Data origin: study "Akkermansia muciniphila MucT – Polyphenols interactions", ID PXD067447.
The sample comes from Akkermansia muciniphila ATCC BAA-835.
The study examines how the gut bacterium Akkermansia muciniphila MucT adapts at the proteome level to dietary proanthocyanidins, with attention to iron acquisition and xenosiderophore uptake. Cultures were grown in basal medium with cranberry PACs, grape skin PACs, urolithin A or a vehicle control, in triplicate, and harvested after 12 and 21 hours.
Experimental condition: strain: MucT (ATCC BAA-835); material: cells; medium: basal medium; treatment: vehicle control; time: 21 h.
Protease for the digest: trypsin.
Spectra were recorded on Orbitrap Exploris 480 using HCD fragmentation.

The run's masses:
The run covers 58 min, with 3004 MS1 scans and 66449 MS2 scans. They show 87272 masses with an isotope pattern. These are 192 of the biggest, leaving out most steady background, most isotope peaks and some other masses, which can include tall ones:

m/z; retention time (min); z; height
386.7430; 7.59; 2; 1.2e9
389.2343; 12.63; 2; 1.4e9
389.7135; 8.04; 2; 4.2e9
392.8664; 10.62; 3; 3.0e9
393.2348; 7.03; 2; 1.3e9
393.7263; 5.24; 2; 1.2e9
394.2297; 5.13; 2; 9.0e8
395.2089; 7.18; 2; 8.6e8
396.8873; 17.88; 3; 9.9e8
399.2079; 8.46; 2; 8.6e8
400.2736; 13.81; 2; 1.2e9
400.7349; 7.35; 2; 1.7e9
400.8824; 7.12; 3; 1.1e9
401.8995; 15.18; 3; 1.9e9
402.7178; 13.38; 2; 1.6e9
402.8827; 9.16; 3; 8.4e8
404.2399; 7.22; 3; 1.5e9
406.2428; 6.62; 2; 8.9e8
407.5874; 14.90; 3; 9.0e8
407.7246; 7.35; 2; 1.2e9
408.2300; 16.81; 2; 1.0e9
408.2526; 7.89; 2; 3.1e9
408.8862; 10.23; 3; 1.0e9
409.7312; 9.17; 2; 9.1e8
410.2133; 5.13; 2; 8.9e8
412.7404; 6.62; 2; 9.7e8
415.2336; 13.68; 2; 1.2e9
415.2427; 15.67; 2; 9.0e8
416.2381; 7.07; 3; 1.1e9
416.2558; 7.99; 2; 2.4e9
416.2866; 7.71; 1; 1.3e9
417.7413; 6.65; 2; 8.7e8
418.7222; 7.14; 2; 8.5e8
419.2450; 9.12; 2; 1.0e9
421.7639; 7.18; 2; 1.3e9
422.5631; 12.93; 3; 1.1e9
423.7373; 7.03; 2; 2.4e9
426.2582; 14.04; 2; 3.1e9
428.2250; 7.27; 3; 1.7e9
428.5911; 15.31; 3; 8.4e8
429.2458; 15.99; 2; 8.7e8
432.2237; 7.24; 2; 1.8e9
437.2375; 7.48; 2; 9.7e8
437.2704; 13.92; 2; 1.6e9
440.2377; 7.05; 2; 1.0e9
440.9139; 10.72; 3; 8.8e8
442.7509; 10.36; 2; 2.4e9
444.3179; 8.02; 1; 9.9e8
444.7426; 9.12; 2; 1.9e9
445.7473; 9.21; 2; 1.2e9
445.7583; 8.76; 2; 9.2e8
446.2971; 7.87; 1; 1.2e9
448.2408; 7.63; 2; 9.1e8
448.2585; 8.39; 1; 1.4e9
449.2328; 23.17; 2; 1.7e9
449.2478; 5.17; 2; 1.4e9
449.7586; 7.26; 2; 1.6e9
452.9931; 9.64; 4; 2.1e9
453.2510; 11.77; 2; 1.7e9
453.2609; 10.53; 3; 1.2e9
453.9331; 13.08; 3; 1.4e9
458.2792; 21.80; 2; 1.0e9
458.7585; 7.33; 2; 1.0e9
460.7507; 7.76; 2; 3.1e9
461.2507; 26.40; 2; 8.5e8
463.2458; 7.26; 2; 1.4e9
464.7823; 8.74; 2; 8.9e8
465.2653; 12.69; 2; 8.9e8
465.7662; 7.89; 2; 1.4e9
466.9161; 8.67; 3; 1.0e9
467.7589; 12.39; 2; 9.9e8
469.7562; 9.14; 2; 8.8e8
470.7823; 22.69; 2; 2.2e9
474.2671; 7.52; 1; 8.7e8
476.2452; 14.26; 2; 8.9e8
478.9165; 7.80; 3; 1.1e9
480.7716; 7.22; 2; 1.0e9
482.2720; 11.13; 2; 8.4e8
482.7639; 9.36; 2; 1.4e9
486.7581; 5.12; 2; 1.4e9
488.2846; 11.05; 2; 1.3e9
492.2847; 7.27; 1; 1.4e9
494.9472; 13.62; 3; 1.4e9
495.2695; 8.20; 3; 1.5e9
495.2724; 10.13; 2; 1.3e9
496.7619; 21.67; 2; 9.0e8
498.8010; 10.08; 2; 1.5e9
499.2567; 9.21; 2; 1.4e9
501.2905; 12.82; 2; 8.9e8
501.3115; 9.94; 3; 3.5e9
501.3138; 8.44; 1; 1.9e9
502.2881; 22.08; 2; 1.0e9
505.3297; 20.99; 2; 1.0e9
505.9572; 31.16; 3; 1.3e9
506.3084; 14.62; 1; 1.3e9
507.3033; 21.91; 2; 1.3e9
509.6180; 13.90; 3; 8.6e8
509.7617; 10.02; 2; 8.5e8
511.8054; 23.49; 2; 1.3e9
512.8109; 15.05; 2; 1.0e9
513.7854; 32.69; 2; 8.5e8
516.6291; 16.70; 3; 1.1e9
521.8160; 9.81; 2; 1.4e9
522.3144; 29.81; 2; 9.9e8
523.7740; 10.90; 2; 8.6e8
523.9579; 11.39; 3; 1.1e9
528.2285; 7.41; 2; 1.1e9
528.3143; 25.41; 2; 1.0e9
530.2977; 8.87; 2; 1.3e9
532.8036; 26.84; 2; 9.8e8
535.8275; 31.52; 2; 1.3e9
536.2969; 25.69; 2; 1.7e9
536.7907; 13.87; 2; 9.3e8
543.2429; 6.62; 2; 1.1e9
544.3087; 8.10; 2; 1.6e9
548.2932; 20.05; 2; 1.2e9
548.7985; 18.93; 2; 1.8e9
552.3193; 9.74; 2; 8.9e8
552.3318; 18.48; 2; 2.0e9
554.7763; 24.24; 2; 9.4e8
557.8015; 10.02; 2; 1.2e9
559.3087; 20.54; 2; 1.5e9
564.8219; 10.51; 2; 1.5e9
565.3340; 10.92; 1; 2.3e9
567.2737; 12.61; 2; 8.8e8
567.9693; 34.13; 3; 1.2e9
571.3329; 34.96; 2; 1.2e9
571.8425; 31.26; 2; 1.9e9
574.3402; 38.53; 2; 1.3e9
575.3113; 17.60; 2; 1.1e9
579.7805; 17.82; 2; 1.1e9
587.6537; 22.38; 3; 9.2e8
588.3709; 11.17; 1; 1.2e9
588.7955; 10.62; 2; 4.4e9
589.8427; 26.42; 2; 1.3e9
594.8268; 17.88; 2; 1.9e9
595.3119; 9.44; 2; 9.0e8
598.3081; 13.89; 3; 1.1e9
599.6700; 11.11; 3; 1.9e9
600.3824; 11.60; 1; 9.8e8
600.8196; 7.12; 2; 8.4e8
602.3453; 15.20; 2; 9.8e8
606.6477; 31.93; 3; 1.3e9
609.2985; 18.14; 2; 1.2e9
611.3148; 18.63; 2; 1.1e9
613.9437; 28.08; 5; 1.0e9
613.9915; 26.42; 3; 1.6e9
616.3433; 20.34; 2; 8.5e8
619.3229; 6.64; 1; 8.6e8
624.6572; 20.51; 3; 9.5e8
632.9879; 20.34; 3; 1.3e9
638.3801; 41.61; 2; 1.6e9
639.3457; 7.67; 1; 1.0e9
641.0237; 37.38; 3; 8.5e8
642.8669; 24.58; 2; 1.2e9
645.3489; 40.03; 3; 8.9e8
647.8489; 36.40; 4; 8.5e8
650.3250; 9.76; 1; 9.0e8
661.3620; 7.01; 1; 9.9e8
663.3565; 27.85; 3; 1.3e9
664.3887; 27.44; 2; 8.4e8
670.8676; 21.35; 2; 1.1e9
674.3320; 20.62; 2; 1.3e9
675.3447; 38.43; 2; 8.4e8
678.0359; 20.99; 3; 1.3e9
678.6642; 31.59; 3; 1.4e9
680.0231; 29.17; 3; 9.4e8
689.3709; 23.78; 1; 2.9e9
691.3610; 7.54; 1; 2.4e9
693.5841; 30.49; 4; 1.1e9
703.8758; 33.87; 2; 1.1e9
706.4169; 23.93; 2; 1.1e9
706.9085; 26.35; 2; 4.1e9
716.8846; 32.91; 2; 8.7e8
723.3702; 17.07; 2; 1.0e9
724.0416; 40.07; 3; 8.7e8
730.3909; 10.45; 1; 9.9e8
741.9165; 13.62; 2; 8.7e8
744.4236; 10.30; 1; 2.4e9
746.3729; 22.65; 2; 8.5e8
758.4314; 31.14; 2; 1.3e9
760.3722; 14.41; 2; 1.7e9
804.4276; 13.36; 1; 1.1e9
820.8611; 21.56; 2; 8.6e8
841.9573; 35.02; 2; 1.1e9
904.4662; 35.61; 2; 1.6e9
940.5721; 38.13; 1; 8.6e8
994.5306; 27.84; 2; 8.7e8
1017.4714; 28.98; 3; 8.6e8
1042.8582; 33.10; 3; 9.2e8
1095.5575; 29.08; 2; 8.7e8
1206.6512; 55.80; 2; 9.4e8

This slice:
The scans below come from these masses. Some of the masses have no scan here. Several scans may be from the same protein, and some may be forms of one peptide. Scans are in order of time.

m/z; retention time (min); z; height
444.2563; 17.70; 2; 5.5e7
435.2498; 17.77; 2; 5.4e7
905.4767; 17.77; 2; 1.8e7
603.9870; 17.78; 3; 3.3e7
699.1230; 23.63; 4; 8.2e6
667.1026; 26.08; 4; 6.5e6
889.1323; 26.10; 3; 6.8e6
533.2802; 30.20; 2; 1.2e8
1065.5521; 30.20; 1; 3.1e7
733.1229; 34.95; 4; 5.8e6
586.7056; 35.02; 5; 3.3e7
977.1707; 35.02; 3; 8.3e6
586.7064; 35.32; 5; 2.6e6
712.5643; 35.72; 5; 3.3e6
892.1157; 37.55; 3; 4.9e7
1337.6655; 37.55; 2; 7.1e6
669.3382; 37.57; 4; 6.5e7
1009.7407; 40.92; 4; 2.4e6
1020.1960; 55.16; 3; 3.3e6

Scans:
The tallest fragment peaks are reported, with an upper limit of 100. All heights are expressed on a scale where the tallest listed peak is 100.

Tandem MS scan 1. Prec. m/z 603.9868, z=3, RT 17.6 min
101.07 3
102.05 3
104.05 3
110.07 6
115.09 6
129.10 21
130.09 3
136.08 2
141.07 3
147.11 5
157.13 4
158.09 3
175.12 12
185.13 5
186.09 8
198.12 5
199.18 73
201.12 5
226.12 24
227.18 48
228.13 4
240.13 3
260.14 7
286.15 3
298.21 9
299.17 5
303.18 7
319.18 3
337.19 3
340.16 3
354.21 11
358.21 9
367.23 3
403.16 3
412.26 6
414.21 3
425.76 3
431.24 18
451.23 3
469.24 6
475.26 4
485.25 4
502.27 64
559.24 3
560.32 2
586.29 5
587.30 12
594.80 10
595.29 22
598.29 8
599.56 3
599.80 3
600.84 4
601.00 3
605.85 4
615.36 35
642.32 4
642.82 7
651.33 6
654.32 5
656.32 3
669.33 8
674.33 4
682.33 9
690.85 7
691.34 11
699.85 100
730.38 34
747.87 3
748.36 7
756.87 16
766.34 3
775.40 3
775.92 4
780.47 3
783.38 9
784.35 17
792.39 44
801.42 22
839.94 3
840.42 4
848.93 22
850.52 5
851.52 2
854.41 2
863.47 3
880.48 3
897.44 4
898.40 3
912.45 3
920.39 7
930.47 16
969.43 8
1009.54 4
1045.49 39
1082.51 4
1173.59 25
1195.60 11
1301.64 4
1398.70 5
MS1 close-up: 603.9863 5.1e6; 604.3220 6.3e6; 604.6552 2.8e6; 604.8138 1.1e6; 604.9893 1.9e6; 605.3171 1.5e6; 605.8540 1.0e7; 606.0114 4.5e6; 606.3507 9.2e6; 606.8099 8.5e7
Marked peaks: [(101.07, "Q immonium"), (102.05, "E immonium"), (157.13, "internal-LA-CO"), (158.09, "y1-NH3"), (175.12, "y1"), (185.13, "internal-LA"), (186.09, "internal-AN"), (198.12, "internal-PQ-CO"), (199.18, "a2"), (226.12, "internal-PQ"), (227.18, "b2"), (286.15, "y2-NH3"), (298.21, "b3"), (299.17, "internal-LAN"), (303.18, "y2"), (340.16, "internal-NPQ"), (354.21, "internal-PQK"), (412.26, "b4"), (414.21, "y3-NH3"), (431.24, "y3"), (469.24, "internal-PQKD"), (485.25, "y4-NH3"), (502.27, "y4"), (587.30, "y10++"), (615.36, "y5"), (642.32, "y11-H2O++"), (642.82, "y11-NH3++"), (651.33, "y11++"), (690.85, "y12-H2O++"), (691.34, "y12-NH3++"), (699.85, "y12++"), (730.38, "y6"), (747.87, "y13-H2O++"), (748.36, "y13-NH3++"), (756.87, "y13++"), (792.39, "y14++"), (801.42, "y7"), (840.42, "y15-NH3++"), (848.93, "y15++"), (863.47, "b8-NH3"), (880.48, "b8"), (912.45, "y8-H2O"), (930.47, "y8"), (1009.54, "b9"), (1045.49, "y9"), (1173.59, "y10"), (1195.60, "b11"), (1301.64, "y11"), (1398.70, "y12")]
What it could be:
- ILANPQKDEADIAQQR, very high, 99%

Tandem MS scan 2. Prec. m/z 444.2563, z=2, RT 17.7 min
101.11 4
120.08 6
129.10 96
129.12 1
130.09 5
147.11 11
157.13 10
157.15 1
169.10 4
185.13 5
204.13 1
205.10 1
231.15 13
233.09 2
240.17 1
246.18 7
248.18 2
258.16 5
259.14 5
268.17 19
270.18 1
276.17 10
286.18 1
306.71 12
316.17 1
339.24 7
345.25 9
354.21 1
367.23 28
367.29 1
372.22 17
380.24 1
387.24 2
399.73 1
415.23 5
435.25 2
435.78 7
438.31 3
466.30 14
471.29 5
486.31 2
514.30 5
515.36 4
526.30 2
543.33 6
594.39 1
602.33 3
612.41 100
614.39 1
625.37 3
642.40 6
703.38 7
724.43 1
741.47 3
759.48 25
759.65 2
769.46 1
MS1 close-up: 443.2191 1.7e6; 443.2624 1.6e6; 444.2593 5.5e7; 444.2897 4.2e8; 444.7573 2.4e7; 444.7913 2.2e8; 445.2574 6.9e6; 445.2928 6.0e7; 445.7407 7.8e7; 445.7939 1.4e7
Marked peaks: [(101.11, "K immonium"), (129.10, "y1-H2O"), (130.09, "y1-NH3"), (147.11, "y1"), (157.13, "a2"), (185.13, "b2"), (204.13, "y2"), (268.17, "b3-H2O"), (286.18, "b3"), (372.22, "y4"), (399.73, "y8-H2O++"), (435.25, "prec-H2O++"), (471.29, "y5"), (602.33, "y6"), (703.38, "y7")]
What it could be:
- ALTMVPAGK, very high, 99%
Probable co-eluting peptide: KFPAVVVK (2+, m/z 444.29): y2 246.18, b2 276.17, y3 345.25, b5 543.33, y6 612.41, b6 642.40, b7 741.47, y7 759.48

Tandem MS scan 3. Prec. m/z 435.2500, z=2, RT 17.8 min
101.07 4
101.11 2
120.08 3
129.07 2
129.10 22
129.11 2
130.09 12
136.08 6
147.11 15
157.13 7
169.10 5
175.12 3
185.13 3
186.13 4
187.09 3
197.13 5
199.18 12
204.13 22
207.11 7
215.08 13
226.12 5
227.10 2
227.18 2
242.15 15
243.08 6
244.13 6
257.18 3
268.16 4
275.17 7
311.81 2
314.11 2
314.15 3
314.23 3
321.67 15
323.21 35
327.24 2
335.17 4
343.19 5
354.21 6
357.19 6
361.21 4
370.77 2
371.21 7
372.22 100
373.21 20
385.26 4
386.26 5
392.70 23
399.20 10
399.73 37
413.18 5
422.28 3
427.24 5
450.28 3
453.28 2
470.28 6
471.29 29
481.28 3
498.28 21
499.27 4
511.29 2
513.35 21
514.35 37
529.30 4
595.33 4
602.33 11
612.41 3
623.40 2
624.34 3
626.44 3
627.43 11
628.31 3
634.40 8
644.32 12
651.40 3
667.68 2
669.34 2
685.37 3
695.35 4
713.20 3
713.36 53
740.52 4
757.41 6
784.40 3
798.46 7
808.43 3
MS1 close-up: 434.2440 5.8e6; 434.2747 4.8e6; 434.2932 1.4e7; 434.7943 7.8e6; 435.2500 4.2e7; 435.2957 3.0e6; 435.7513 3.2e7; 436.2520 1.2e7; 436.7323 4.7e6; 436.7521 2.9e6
Against scan 2, this peptide measures about 18.01 Da lighter. Recurring here: that scan's b2, y1, y2, y4, y5 and y6. Shifted by that mass: scan 2's b3 to 268.16, y7 to 685.37.
Marked peaks: [(101.11, "K immonium"), (129.10, "y1-H2O"), (130.09, "y1-NH3"), (147.11, "y1"), (157.13, "a2"), (185.13, "b2"), (186.13, "y2-H2O"), (204.13, "y2"), (226.12, "internal-PAG"), (268.16, "b3"), (275.17, "y3"), (314.15, "internal-T(-18.01)MV"), (343.19, "y7++"), (354.21, "y4-H2O"), (371.21, "a4"), (372.22, "y4"), (399.20, "b4"), (399.73, "y8++"), (427.24, "internal-LT(-18.01)MV"), (470.28, "a5"), (471.29, "y5"), (498.28, "b5"), (595.33, "b6"), (602.33, "y6"), (685.37, "y7"), (798.46, "y8")]
What it could be:
- ALT(-18.01)MVPAGK, high, 90%

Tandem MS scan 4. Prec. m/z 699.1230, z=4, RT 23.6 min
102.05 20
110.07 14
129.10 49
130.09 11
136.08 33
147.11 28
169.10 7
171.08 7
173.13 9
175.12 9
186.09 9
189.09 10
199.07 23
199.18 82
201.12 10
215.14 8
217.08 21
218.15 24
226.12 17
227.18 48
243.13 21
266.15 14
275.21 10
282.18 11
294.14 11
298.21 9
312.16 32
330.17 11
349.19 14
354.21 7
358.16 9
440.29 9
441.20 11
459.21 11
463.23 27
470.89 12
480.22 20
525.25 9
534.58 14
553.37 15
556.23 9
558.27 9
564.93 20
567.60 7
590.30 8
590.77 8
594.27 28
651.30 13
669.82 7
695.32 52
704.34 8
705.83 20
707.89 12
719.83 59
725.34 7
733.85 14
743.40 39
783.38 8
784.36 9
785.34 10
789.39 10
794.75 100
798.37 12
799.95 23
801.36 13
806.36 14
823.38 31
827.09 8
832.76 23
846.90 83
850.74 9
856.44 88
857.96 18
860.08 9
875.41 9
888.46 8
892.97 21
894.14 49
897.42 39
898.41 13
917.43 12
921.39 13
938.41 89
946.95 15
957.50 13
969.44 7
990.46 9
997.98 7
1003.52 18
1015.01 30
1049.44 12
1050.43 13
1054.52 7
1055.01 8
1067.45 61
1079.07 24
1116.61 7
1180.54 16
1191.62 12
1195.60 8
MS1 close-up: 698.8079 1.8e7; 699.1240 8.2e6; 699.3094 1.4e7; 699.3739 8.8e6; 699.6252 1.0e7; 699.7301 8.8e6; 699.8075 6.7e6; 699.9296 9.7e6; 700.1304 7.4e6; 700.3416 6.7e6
Against scan 1, this peptide measures about 983.52 Da heavier. Shared peaks include scan 1's b2, b3 and b11. Moved by the same mass, divided by the ion's charge: that scan's y10++ to 1079.07 (y18++ here), y12++ to 1191.62 (y20++ here).
Marked peaks: [(102.05, "E immonium"), (129.10, "y1-H2O"), (130.09, "y1-NH3"), (147.11, "y1"), (199.18, "a2"), (227.18, "b2"), (275.21, "y2"), (298.21, "b3"), (354.21, "internal-PQK"), (707.89, "y11++"), (743.40, "y12++"), (794.75, "y20+++"), (799.95, "y13++"), (832.76, "y21+++"), (856.44, "y22+++"), (892.97, "y15++"), (894.14, "y23+++"), (957.50, "y16++"), (1015.01, "y17++"), (1079.07, "y18++"), (1191.62, "y20++"), (1195.60, "b11")]
What it could be:
- ILANPQKDEADIAQQRENIEELKK, very high, 99%
Probable co-eluting peptide: ESLEDQTMNMAK (2+, m/z 698.81): b2 217.08, y2 218.15, b3 330.17, y3 349.19, y4 463.23, y5 594.27, y6 695.32, y7 823.38, y8 938.41, y9 1067.45, y10 1180.54

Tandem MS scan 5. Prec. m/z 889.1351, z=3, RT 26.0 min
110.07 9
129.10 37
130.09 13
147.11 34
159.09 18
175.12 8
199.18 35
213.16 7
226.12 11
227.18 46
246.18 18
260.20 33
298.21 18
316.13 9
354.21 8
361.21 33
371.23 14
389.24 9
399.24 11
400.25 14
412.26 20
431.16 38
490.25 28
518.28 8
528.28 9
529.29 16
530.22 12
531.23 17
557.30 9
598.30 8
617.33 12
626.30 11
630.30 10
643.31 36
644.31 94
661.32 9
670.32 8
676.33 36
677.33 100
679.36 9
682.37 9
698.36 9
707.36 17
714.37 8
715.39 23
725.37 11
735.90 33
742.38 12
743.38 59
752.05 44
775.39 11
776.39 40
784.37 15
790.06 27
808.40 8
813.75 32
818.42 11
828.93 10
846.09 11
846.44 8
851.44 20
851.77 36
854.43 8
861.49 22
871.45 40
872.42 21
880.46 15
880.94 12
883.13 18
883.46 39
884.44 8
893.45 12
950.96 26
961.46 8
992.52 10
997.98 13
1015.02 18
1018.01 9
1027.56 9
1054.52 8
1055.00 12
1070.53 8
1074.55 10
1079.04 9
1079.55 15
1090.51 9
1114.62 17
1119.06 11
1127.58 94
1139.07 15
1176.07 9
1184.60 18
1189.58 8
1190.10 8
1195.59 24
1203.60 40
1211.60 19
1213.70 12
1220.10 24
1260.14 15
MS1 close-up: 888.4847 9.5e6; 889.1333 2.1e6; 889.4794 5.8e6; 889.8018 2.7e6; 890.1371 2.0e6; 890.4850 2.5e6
Compared with scan 4, the neutral mass is about 128.08 Da lighter. The peaks in common include that scan's b2, b3, b11 and y1. Moved by the same mass, divided by the ion's charge: that scan's y12++ to 679.36 (y11++ here), y13++ to 735.90 (y12++ here), y15++ to 828.93 (y14++ here), y16++ to 893.45 (y15++ here), y17++ to 950.96 (y16++ here).
Marked peaks: [(129.10, "y1-H2O"), (130.09, "y1-NH3"), (147.11, "y1"), (199.18, "a2"), (227.18, "b2"), (260.20, "y2"), (298.21, "b3"), (354.21, "internal-PQK"), (371.23, "y3-H2O"), (389.24, "y3"), (412.26, "b4"), (518.28, "y4"), (598.30, "b11++"), (679.36, "y11++"), (735.90, "y12++"), (790.06, "y20+++"), (813.75, "y21+++"), (818.42, "b15++"), (828.93, "y14++"), (883.13, "prec-H2O+++"), (883.46, "prec-NH3+++"), (884.44, "y15-H2O++"), (893.45, "y15++"), (950.96, "y16++"), (992.52, "b9-NH3"), (1015.02, "y17++"), (1018.01, "b18++"), (1070.53, "y18-NH3++"), (1074.55, "b19++"), (1079.04, "y18++"), (1079.55, "y18++ M+1"), (1119.06, "y19-NH3++"), (1127.58, "y19++"), (1139.07, "b20++"), (1176.07, "y20-NH3++"), (1184.60, "y20++"), (1195.59, "b11"), (1203.60, "b21++"), (1211.60, "y21-NH3++"), (1220.10, "y21++"), (1260.14, "b22++")]
What it could be:
- ILANPQKDEADIAQQRENIEELK, very high, 99%

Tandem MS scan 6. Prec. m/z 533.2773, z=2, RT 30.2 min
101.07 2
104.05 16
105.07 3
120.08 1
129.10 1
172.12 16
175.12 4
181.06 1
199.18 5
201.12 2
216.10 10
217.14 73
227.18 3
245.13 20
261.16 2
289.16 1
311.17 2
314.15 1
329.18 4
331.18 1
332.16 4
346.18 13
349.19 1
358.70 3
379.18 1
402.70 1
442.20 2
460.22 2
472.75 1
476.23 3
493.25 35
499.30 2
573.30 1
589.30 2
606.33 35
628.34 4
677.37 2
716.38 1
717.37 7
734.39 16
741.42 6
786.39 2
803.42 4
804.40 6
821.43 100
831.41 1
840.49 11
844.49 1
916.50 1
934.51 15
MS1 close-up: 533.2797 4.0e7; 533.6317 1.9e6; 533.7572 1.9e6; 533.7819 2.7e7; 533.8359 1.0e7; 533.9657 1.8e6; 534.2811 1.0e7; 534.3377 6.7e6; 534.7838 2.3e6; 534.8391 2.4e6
Marked peaks: [(101.07, "Q immonium"), (104.05, "M immonium"), (120.08, "F immonium"), (175.12, "y1"), (201.12, "internal-LS"), (216.10, "internal-SQ"), (217.14, "a2"), (245.13, "b2"), (261.16, "internal-LF"), (289.16, "y2"), (314.15, "b3-H2O"), (332.16, "b3"), (346.18, "y3"), (402.70, "y7-NH3++"), (460.22, "b4"), (476.23, "y4-NH3"), (493.25, "y4"), (573.30, "b5"), (589.30, "y5-NH3"), (606.33, "y5"), (717.37, "y6-NH3"), (734.39, "y6"), (803.42, "y7-H2O"), (804.40, "y7-NH3"), (821.43, "y7"), (916.50, "y8-H2O"), (934.51, "y8")]
What it could be:
- MLSQLFGNR, very high, 99%
Probable co-eluting peptide: IIVIEINPR (2+, m/z 533.84): b2 227.18, y4 499.30, y5 628.34, y6 741.42, y7 840.49

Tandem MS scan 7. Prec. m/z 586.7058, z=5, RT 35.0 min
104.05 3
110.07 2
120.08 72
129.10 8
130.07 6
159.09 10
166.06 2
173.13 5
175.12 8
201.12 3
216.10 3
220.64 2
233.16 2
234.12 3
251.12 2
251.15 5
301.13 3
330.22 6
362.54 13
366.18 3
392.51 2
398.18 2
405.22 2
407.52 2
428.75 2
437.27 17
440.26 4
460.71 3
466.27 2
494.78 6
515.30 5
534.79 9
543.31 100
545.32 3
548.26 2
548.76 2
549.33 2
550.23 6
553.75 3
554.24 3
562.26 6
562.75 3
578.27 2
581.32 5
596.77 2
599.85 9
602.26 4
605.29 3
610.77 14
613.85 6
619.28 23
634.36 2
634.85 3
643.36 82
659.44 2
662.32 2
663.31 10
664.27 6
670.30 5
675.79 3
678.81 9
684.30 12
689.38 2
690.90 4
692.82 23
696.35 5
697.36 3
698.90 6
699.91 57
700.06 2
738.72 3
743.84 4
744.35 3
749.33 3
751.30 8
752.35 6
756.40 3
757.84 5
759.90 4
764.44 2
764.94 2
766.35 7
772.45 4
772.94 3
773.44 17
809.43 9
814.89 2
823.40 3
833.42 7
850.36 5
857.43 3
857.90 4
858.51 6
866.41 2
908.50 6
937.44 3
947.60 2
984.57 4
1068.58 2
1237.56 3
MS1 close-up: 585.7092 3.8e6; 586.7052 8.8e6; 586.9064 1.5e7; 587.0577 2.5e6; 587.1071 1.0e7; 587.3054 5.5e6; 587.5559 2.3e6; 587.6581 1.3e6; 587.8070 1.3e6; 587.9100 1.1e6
Marked peaks: [(110.07, "H immonium"), (120.08, "F immonium"), (159.09, "W immonium"), (173.13, "internal-LS-CO"), (175.12, "y1"), (201.12, "internal-LS"), (251.15, "b2"), (301.13, "internal-NW"), (330.22, "y5++"), (362.54, "y9+++"), (366.18, "b3"), (428.75, "y7-NH3++"), (437.27, "y7++"), (460.71, "b8-NH3++"), (494.78, "y8++"), (534.79, "y9-NH3++"), (543.31, "y9++"), (553.75, "b9-NH3++"), (562.26, "b9++"), (599.85, "y10++"), (610.77, "b10-NH3++"), (619.28, "b10++"), (634.36, "y11-H2O++"), (634.85, "y11-NH3++"), (643.36, "y11++"), (659.44, "y5"), (684.30, "b11-NH3++"), (690.90, "y12-H2O++"), (692.82, "b11++"), (699.91, "y12++"), (757.84, "b12-NH3++"), (764.44, "y13-H2O++"), (764.94, "y13-NH3++"), (766.35, "b12++"), (773.44, "y13++"), (823.40, "b7"), (857.90, "b14-NH3++"), (866.41, "b14++"), (937.44, "b8"), (1068.58, "y9-NH3"), (1237.56, "b10")]
What it could be:
- IHDKEEANWNFFLSLPDVDRTKVR, very high, 99%
Probable co-eluting peptide: LKTKLDVEGILDEMR (3+, m/z 587.33): y4 550.23, y5 663.31, y7 833.42, b9 984.57

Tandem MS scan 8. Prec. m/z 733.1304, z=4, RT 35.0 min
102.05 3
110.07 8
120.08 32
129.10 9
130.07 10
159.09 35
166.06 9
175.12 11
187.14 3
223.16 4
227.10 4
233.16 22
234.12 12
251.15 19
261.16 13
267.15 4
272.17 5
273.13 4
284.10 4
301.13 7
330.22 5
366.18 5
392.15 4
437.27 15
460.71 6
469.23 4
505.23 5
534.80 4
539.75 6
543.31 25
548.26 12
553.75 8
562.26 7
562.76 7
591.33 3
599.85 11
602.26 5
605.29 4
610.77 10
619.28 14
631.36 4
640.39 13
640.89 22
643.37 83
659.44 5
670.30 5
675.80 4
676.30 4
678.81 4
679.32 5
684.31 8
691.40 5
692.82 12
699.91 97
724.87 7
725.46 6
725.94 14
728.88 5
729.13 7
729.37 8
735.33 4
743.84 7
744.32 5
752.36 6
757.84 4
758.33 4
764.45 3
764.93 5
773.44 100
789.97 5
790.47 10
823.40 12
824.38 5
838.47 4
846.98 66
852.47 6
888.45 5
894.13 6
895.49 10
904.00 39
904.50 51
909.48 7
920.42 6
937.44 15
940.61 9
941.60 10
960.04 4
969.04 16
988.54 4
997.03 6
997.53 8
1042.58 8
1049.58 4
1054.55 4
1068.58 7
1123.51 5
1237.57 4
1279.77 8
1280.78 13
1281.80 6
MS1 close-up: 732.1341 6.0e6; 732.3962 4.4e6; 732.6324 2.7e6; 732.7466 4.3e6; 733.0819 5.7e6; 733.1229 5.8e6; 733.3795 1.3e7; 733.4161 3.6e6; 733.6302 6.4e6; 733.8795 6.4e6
Same neutral mass as scan 7, in a different charge state and at about the same time. Shared peaks include that scan's y5, y5++, y7++, y9++, y10++, y11++, y12++ and y13++.
Marked peaks: [(102.05, "E immonium"), (110.07, "H immonium"), (120.08, "F immonium"), (159.09, "W immonium"), (175.12, "y1"), (223.16, "a2"), (233.16, "internal-FL-CO"), (251.15, "b2"), (261.16, "internal-FL"), (273.13, "internal-NW-CO"), (301.13, "internal-NW"), (330.22, "y5++"), (366.18, "b3"), (437.27, "y7++"), (460.71, "b8-NH3++"), (469.23, "b8++"), (534.80, "y9-NH3++"), (543.31, "y9++"), (553.75, "b9-NH3++"), (562.26, "b9++"), (562.76, "b9++ M+1"), (591.33, "y10-NH3++"), (599.85, "y10++"), (605.29, "b5-H2O"), (610.77, "b10-NH3++"), (619.28, "b10++"), (643.37, "y11++"), (659.44, "y5"), (684.31, "b11-NH3++"), (691.40, "y12-NH3++"), (692.82, "b11++"), (699.91, "y12++"), (728.88, "prec-NH3++++"), (729.13, "prec-NH3++++ M+1"), (729.37, "prec-NH3++++ M+2"), (735.33, "b6-NH3"), (752.36, "b6"), (757.84, "b12-NH3++"), (764.45, "y13-H2O++"), (764.93, "y13-NH3++"), (773.44, "y13++"), (823.40, "b7"), (838.47, "y14-NH3++"), (846.98, "y14++"), (895.49, "y15-NH3++"), (904.00, "y15++"), (904.50, "y15++ M+1"), (920.42, "b8-NH3"), (937.44, "b8"), (988.54, "y8"), (997.03, "y16++"), (997.53, "y16++ M+1"), (1068.58, "y9-NH3"), (1123.51, "b9"), (1237.57, "b10")]
What it could be:
- IHDKEEANWNFFLSLPDVDRTKVR, very high, 99%

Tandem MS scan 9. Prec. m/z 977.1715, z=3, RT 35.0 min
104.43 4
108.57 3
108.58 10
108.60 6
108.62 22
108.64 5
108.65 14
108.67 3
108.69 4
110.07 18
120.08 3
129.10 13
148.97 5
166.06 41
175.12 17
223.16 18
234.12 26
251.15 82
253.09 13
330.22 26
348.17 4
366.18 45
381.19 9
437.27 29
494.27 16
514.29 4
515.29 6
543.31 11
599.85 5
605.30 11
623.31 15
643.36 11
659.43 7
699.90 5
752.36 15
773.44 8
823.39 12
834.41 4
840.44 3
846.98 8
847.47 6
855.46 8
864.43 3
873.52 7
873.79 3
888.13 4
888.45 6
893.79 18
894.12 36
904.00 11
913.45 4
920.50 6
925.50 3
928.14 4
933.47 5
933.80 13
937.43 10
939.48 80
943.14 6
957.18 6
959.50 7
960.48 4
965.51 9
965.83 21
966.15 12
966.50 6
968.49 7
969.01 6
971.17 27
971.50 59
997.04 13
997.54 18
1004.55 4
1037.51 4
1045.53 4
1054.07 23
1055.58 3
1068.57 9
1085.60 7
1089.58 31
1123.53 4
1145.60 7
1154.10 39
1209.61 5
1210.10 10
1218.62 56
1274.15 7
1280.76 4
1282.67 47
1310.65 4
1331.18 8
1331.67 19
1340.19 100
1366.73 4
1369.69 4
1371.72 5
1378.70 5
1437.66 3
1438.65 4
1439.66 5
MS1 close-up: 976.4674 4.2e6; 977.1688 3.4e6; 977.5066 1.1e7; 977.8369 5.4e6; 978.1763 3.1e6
Same neutral mass as scan 7, at another charge and at about the same time. Recurring here: that scan's y5, y5++, y7++, y9++, y10++, y11++, y12++ and y13++.
Marked peaks: [(110.07, "H immonium"), (120.08, "F immonium"), (175.12, "y1"), (223.16, "a2"), (251.15, "b2"), (253.09, "internal-HD"), (330.22, "y5++"), (348.17, "b3-H2O"), (366.18, "b3"), (381.19, "internal-HDK"), (437.27, "y7++"), (494.27, "b4"), (543.31, "y9++"), (599.85, "y10++"), (605.30, "b5-H2O"), (623.31, "b5"), (643.36, "y11++"), (659.43, "y5"), (699.90, "y12++"), (752.36, "b6"), (773.44, "y13++"), (823.39, "b7"), (846.98, "y14++"), (873.52, "y7"), (893.79, "y22+++"), (894.12, "y22+++ M+1"), (904.00, "y15++"), (937.43, "b8"), (939.48, "y23+++"), (971.17, "prec-H2O+++"), (971.50, "prec-NH3+++"), (997.04, "y16++"), (997.54, "y16++ M+1"), (1045.53, "y17-NH3++"), (1054.07, "y17++"), (1068.57, "y9-NH3"), (1085.60, "y9"), (1089.58, "y18++"), (1123.53, "b9"), (1145.60, "y19-NH3++"), (1154.10, "y19++"), (1209.61, "y20-H2O++"), (1210.10, "y20-NH3++"), (1218.62, "y20++"), (1274.15, "y21-NH3++"), (1282.67, "y21++"), (1331.18, "y22-H2O++"), (1331.67, "y22-NH3++"), (1340.19, "y22++"), (1369.69, "b23-NH3++")]
What it could be:
- IHDKEEANWNFFLSLPDVDRTKVR, very high, 99%

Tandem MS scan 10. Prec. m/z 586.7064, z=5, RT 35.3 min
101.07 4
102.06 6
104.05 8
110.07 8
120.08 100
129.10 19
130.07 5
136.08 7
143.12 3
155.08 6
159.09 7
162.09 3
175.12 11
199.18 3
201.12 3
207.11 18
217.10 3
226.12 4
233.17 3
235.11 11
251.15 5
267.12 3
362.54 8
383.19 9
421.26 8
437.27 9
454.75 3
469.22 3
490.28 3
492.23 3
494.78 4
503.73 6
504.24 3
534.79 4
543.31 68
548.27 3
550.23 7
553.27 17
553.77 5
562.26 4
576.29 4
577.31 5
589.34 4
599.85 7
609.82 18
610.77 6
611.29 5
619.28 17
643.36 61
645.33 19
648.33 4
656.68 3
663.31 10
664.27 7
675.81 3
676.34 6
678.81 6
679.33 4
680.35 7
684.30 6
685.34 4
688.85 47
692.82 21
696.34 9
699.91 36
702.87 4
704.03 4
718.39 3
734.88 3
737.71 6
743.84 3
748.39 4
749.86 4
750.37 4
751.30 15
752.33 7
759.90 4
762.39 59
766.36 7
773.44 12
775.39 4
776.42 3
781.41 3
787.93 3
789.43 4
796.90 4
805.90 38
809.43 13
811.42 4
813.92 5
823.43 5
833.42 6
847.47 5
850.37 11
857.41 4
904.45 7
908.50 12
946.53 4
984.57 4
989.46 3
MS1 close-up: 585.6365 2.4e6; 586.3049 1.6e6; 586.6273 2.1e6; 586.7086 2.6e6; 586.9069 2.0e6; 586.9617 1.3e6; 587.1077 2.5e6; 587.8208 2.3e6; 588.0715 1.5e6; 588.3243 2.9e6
Same neutral mass as scan 9, at another charge and at about the same time. Recurring here: scan 9's b2, y1, y7++, y9++, y10++, y11++, y12++ and y13++.
Marked peaks: [(102.06, "E immonium"), (110.07, "H immonium"), (120.08, "F immonium"), (159.09, "W immonium"), (175.12, "y1"), (201.12, "internal-LS"), (251.15, "b2"), (362.54, "y9+++"), (437.27, "y7++"), (469.22, "b8++"), (494.78, "y8++"), (534.79, "y9-NH3++"), (543.31, "y9++"), (562.26, "b9++"), (599.85, "y10++"), (610.77, "b10-NH3++"), (619.28, "b10++"), (643.36, "y11++"), (684.30, "b11-NH3++"), (692.82, "b11++"), (699.91, "y12++"), (766.36, "b12++"), (773.44, "y13++"), (857.41, "b14-H2O++")]
What it could be:
- IHDKEEANWNFFLSLPDVDRTKVR, very high, 99%
Probable co-eluting peptide: LKTKLDVEGILDEMR (3+, m/z 587.33): y4 550.23, y5 663.31, y7 833.42, b9 984.57

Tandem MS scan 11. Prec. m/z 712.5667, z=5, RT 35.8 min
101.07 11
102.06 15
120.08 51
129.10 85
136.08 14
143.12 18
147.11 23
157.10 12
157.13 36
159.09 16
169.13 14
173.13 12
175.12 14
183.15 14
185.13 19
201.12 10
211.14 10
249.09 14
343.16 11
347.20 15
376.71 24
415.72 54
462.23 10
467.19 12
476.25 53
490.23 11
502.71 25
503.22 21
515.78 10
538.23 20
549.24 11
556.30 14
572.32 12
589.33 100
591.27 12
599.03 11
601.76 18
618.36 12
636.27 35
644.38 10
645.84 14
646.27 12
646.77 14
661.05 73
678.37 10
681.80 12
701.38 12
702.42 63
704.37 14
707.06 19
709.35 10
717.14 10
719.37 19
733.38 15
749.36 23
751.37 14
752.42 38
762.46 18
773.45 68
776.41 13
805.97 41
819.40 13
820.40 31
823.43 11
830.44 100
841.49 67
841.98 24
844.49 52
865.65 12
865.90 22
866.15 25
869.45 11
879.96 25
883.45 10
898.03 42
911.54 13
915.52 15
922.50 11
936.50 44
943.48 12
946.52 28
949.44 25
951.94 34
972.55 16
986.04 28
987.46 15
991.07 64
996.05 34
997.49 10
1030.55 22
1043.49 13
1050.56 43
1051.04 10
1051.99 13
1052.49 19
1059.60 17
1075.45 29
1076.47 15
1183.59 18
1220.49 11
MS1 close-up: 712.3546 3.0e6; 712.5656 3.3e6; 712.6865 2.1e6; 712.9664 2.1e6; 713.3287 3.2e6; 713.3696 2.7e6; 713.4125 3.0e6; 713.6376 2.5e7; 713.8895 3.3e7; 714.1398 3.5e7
Marked peaks: [(102.06, "E immonium"), (120.08, "F immonium"), (129.10, "y1-H2O"), (147.11, "y1"), (157.13, "a2"), (159.09, "W immonium"), (185.13, "b2"), (415.72, "y7++"), (515.78, "y9++"), (572.32, "y10++"), (618.36, "y5"), (733.38, "y6"), (776.41, "y13++"), (830.44, "y7"), (869.45, "y14++"), (1030.55, "y9")]
What it could be:
- ALTM(+15.99)VPAGKIHDKEEANWNFFLSLPDVDRTK, high, 90%
Probable co-eluting peptide: GIDGFTGANDGASGAAAILETAR (3+, m/z 712.35): y1 175.12, b4 343.16, y3 347.20, y4 476.25, b5 490.23, y5 589.33, b6 591.27, y7 773.45, y8 844.49, y9 915.52, y10 972.55, b12 1076.47

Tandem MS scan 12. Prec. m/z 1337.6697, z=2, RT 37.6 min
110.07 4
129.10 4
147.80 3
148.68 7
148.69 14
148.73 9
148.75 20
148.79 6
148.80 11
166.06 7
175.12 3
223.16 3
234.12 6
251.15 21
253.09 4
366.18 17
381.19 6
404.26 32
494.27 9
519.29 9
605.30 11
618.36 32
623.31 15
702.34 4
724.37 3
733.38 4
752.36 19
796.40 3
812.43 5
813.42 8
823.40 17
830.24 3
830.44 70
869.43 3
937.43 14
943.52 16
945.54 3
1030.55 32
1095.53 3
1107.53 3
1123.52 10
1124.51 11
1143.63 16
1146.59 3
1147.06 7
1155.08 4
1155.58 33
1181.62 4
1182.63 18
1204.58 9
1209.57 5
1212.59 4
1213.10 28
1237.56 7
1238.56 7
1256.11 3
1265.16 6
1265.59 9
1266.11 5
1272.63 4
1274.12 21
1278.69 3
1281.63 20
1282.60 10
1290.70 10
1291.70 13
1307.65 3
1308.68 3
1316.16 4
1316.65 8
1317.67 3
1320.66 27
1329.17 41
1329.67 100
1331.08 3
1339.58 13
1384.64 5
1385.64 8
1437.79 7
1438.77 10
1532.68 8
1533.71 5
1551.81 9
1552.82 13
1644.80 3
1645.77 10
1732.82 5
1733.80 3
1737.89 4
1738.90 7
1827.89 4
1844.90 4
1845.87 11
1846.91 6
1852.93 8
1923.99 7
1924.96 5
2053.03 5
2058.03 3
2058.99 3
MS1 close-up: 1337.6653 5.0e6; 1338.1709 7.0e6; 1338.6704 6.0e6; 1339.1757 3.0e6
Relative to scan 8, the neutral mass is about 255.17 Da lighter. Recurring here: that scan's b2, b3, b6, b7, b8, b9 and b10. Moved by the same mass: that scan's y5 to 404.26 (y3 here), y8 to 733.38 (y6 here).
Marked peaks: [(110.07, "H immonium"), (129.10, "y1-H2O"), (223.16, "a2"), (251.15, "b2"), (253.09, "internal-HD"), (366.18, "b3"), (381.19, "internal-HDK"), (404.26, "y3"), (494.27, "b4"), (519.29, "y4"), (605.30, "b5-H2O"), (618.36, "y5"), (623.31, "b5"), (724.37, "a6"), (733.38, "y6"), (752.36, "b6"), (812.43, "y7-H2O"), (823.40, "b7"), (830.44, "y7"), (937.43, "b8"), (943.52, "y8"), (1030.55, "y9"), (1123.52, "b9"), (1143.63, "y10"), (1155.08, "y19++"), (1209.57, "a10"), (1212.59, "y20++"), (1237.56, "b10"), (1238.56, "b10 M+1"), (1256.11, "b21-NH3++"), (1290.70, "y11"), (1291.70, "y11 M+1"), (1329.17, "prec-NH3++"), (1329.67, "prec-NH3++ M+1"), (1384.64, "b11"), (1385.64, "b11 M+1"), (1437.79, "y12"), (1551.81, "y13"), (1552.82, "y13 M+1"), (1644.80, "b13"), (1737.89, "y14"), (1738.90, "y14 M+1"), (1827.89, "b15-NH3"), (1844.90, "b15")]
What it could be:
- IHDKEEANWNFFLSLPDVDRTK, very high, 99%

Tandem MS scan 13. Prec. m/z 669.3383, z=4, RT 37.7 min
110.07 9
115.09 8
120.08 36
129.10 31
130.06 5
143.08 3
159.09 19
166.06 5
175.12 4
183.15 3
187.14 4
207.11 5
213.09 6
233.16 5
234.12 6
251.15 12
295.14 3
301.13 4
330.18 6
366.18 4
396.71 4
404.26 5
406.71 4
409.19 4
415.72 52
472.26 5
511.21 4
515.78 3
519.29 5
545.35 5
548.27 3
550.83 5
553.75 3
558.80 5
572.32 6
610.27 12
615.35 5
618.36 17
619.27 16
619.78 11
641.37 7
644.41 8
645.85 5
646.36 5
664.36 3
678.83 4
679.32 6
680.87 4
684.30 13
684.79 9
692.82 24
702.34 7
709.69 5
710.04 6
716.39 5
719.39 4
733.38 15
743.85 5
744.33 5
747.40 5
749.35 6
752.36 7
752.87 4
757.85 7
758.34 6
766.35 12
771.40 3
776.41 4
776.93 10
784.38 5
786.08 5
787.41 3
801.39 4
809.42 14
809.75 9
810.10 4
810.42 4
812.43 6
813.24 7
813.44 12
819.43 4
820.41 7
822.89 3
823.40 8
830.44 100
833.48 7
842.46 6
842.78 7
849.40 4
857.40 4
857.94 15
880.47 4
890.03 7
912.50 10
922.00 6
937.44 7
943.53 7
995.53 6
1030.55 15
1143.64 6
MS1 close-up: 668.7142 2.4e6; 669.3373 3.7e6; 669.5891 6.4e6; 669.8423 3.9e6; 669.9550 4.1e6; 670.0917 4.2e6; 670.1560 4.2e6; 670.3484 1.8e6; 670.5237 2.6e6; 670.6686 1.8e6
Same neutral mass as scan 12, at another charge and at about the same time. The peaks in common include that scan's y3, y4, y5, y6, y7, y8, y9 and y10.
Marked peaks: [(110.07, "H immonium"), (120.08, "F immonium"), (129.10, "y1-H2O"), (159.09, "W immonium"), (213.09, "internal-PD"), (251.15, "b2"), (295.14, "internal-FF"), (301.13, "internal-NW"), (366.18, "b3"), (404.26, "y3"), (406.71, "y7-H2O++"), (409.19, "internal-NFF"), (415.72, "y7++"), (472.26, "y8++"), (515.78, "y9++"), (519.29, "y4"), (553.75, "b9-NH3++"), (572.32, "y10++"), (610.27, "b10-H2O++"), (618.36, "y5"), (645.85, "y11++"), (684.30, "b11-NH3++"), (692.82, "b11++"), (719.39, "y12++"), (733.38, "y6"), (752.36, "b6"), (757.85, "b12-NH3++"), (766.35, "b12++"), (776.41, "y13++"), (812.43, "y7-H2O"), (822.89, "b13++"), (823.40, "b7"), (830.44, "y7"), (857.40, "b14-H2O++"), (937.44, "b8"), (943.53, "y8"), (1030.55, "y9"), (1143.64, "y10")]
What it could be:
- IHDKEEANWNFFLSLPDVDRTK, very high, 99%

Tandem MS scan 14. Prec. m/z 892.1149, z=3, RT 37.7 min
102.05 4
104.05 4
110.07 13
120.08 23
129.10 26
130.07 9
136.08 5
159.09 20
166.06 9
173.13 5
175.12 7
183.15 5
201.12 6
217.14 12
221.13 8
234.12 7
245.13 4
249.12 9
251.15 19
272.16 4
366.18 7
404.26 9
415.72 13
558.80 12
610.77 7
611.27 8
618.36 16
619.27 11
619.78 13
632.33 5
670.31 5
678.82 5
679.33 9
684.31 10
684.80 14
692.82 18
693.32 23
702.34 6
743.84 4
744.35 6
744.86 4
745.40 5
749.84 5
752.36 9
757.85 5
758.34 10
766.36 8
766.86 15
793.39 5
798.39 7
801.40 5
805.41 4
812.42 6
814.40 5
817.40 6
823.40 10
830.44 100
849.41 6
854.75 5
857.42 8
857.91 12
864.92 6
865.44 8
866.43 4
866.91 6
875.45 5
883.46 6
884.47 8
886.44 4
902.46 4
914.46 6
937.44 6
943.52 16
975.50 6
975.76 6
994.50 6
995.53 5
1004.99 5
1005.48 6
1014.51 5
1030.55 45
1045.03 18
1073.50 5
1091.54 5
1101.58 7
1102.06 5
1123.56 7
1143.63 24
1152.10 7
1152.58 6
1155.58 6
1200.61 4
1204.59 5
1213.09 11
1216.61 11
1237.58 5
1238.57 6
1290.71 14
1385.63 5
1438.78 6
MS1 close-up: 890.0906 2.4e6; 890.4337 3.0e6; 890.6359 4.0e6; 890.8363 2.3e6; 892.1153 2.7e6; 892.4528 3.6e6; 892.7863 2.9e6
Same neutral mass as scan 13, at another charge and at about the same time. Recurring here: that scan's b12++, y3, y5, y7, y7++, y8, y9 and y10.
Marked peaks: [(102.05, "E immonium"), (110.07, "H immonium"), (120.08, "F immonium"), (129.10, "y1-H2O"), (159.09, "W immonium"), (173.13, "internal-LS-CO"), (201.12, "internal-LS"), (251.15, "b2"), (366.18, "b3"), (404.26, "y3"), (415.72, "y7++"), (610.77, "b10-NH3++"), (611.27, "b10-NH3++ M+1"), (618.36, "y5"), (684.31, "b11-NH3++"), (684.80, "b11-NH3++ M+1"), (692.82, "b11++"), (693.32, "b11++ M+1"), (752.36, "b6"), (757.85, "b12-NH3++"), (766.36, "b12++"), (766.86, "b12++ M+1"), (812.42, "y7-H2O"), (823.40, "b7"), (830.44, "y7"), (857.91, "b14-NH3++"), (886.44, "prec-NH3+++"), (937.44, "b8"), (943.52, "y8"), (1030.55, "y9"), (1143.63, "y10"), (1237.58, "b10"), (1238.57, "b10 M+1"), (1290.71, "y11")]
What it could be:
- IHDKEEANWNFFLSLPDVDRTK, very high, 99%

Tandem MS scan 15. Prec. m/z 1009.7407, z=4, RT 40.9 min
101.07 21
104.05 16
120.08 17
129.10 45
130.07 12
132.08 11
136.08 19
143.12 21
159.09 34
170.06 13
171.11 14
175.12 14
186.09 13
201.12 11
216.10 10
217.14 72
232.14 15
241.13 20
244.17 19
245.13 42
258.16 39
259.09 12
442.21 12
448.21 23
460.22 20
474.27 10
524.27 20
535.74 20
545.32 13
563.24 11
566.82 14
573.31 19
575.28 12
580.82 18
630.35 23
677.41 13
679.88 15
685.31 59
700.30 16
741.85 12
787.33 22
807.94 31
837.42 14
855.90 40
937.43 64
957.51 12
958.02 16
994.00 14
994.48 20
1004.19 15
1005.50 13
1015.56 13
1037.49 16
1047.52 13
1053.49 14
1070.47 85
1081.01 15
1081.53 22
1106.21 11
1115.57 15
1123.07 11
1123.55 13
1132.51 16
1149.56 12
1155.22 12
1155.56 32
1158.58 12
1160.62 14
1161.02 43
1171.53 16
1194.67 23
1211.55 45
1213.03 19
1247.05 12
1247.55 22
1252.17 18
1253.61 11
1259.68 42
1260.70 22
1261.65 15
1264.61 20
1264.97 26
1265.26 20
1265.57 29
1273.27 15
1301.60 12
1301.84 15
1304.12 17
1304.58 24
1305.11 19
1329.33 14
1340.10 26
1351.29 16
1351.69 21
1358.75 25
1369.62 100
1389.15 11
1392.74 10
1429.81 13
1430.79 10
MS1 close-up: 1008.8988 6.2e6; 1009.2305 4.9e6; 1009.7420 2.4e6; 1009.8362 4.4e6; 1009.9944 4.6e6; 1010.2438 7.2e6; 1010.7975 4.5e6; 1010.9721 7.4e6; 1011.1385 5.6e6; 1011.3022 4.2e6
Against scan 6, the neutral mass is about 2970.39 Da heavier. Shared peaks include that scan's b2, b4, b5 and y1.
Marked peaks: [(101.07, "Q immonium"), (104.05, "M immonium"), (120.08, "F immonium"), (136.08, "Y immonium"), (143.12, "internal-VA-CO"), (159.09, "W immonium"), (171.11, "internal-VA"), (175.12, "y1"), (186.09, "internal-AN"), (201.12, "internal-LS"), (216.10, "y4-NH3++"), (217.14, "a2"), (232.14, "y2"), (245.13, "b2"), (442.21, "b4-H2O"), (448.21, "y4"), (460.22, "b4"), (524.27, "b9++"), (535.74, "y9++"), (545.32, "a5"), (563.24, "y5"), (573.31, "b5"), (580.82, "b10++"), (630.35, "b11++"), (679.88, "b12++"), (685.31, "y12++"), (700.30, "y6"), (741.85, "y13++"), (787.33, "y7"), (807.94, "b15++"), (855.90, "y16++"), (937.43, "y17++"), (1005.50, "prec-NH3++++"), (1037.49, "y19++"), (1047.52, "b9"), (1070.47, "y9"), (1081.01, "y20++"), (1106.21, "y32+++"), (1132.51, "y21++"), (1155.22, "y33+++"), (1158.58, "b33+++"), (1160.62, "b10"), (1161.02, "y22++"), (1171.53, "y10"), (1211.55, "y23++"), (1247.05, "y24++"), (1247.55, "y24++ M+1"), (1259.68, "b11"), (1264.61, "y36+++"), (1358.75, "b12"), (1369.62, "y12"), (1389.15, "y27++"), (1429.81, "b13")]
What it could be:
- MLSQLFGNRLVVANATGCSSIYGGNLPTTPWSHDSEGR, very high, 99%

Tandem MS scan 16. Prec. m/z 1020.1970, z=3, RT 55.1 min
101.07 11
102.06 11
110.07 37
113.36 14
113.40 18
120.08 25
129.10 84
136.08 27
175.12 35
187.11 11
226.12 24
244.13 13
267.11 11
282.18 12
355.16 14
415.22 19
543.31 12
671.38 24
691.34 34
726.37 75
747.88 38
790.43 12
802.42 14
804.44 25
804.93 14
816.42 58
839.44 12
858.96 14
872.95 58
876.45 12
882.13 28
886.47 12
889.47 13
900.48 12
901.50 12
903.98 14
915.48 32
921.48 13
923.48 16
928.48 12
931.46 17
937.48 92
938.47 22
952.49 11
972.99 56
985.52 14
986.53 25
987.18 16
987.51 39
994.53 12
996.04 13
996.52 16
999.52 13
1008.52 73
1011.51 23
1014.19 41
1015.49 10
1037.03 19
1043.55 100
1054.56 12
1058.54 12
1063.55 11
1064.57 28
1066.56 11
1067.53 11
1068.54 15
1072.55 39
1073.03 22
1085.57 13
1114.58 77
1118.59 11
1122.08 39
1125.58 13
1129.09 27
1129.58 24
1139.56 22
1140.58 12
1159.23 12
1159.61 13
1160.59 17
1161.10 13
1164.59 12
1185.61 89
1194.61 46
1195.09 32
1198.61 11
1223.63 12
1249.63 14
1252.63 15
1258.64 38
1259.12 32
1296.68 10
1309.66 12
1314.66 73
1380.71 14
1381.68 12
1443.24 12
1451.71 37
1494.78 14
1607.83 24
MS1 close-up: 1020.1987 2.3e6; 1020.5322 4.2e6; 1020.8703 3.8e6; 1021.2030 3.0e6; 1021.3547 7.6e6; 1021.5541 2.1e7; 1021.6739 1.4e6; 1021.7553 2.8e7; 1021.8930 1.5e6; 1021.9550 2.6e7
Marked peaks: [(101.07, "Q immonium"), (102.06, "E immonium"), (110.07, "H immonium"), (175.12, "y1"), (187.11, "b2"), (244.13, "internal-DK"), (267.11, "internal-EH"), (282.18, "b3-H2O"), (415.22, "b4"), (543.31, "b5"), (671.38, "b6"), (691.34, "b12++"), (726.37, "y14++"), (747.88, "b13++"), (802.42, "b7"), (804.44, "b14++"), (816.42, "y7"), (839.44, "y16++"), (872.95, "b15++"), (903.98, "y17++"), (915.48, "y8"), (928.48, "b16-H2O++"), (931.46, "b8"), (937.48, "b16++"), (972.99, "b17++"), (986.53, "y9"), (987.51, "y19-NH3++"), (996.04, "y19++"), (999.52, "b18-H2O++"), (1008.52, "b18++"), (1014.19, "prec-H2O+++"), (1037.03, "b19++"), (1043.55, "y10"), (1063.55, "b20-H2O++"), (1064.57, "y20++"), (1072.55, "b20++"), (1114.58, "y11"), (1122.08, "b21++"), (1129.09, "y21++"), (1139.56, "b10"), (1185.61, "y12"), (1194.61, "y22++"), (1249.63, "y23-H2O++"), (1252.63, "b11"), (1258.64, "y23++"), (1296.68, "y13-H2O"), (1314.66, "y13"), (1381.68, "b12"), (1451.71, "y14"), (1494.78, "b13"), (1607.83, "b14")]
What it could be:
- VSLDKQMEHAIELLHEAAGAVGQELVDR, very high, 99%

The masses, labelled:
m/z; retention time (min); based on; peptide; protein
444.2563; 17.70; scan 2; ALTMVPAGK; Pyruvate flavodoxin/ferredoxin oxidoreductase domain protein (B2UQ98)
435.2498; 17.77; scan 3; ALT(-18.01)MVPAGK; Pyruvate flavodoxin/ferredoxin oxidoreductase domain protein (B2UQ98)
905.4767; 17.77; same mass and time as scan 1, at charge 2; ILANPQKDEADIAQQR; Pyruvate flavodoxin/ferredoxin oxidoreductase domain protein (B2UQ98)
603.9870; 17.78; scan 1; ILANPQKDEADIAQQR; Pyruvate flavodoxin/ferredoxin oxidoreductase domain protein (B2UQ98)
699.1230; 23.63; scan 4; ILANPQKDEADIAQQRENIEELKK; Pyruvate flavodoxin/ferredoxin oxidoreductase domain protein (B2UQ98)
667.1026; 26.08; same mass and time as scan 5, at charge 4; ILANPQKDEADIAQQRENIEELK; Pyruvate flavodoxin/ferredoxin oxidoreductase domain protein (B2UQ98)
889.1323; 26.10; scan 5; ILANPQKDEADIAQQRENIEELK; Pyruvate flavodoxin/ferredoxin oxidoreductase domain protein (B2UQ98)
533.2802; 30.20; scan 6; MLSQLFGNR; Pyruvate flavodoxin/ferredoxin oxidoreductase domain protein (B2UQ98)
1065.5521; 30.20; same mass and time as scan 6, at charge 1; MLSQLFGNR; Pyruvate flavodoxin/ferredoxin oxidoreductase domain protein (B2UQ98)
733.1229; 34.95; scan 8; IHDKEEANWNFFLSLPDVDRTKVR; Pyruvate flavodoxin/ferredoxin oxidoreductase domain protein (B2UQ98)
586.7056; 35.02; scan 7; IHDKEEANWNFFLSLPDVDRTKVR; Pyruvate flavodoxin/ferredoxin oxidoreductase domain protein (B2UQ98)
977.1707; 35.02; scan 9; IHDKEEANWNFFLSLPDVDRTKVR; Pyruvate flavodoxin/ferredoxin oxidoreductase domain protein (B2UQ98)
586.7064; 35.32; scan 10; IHDKEEANWNFFLSLPDVDRTKVR; Pyruvate flavodoxin/ferredoxin oxidoreductase domain protein (B2UQ98)
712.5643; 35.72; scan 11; ALTM(+15.99)VPAGKIHDKEEANWNFFLSLPDVDRTK; Pyruvate flavodoxin/ferredoxin oxidoreductase domain protein (B2UQ98)
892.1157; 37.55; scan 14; IHDKEEANWNFFLSLPDVDRTK; Pyruvate flavodoxin/ferredoxin oxidoreductase domain protein (B2UQ98)
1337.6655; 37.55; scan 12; IHDKEEANWNFFLSLPDVDRTK; Pyruvate flavodoxin/ferredoxin oxidoreductase domain protein (B2UQ98)
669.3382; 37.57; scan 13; IHDKEEANWNFFLSLPDVDRTK; Pyruvate flavodoxin/ferredoxin oxidoreductase domain protein (B2UQ98)
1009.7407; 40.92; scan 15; MLSQLFGNRLVVANATGCSSIYGGNLPTTPWSHDSEGR; Pyruvate flavodoxin/ferredoxin oxidoreductase domain protein (B2UQ98)
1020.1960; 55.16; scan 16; VSLDKQMEHAIELLHEAAGAVGQELVDR; Pyruvate flavodoxin/ferredoxin oxidoreductase domain protein (B2UQ98)

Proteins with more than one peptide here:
- Scans 1, 2, 3, 4, 5, 6, 7, 8, 9, 10, 11, 12, 13, 14, 15 and 16: 10 peptides of Pyruvate flavodoxin/ferredoxin oxidoreductase domain protein (Amuc_0799, B2UQ98). These scans cover residues 780-812, 843-880 and 901-952 of its 1192 residues.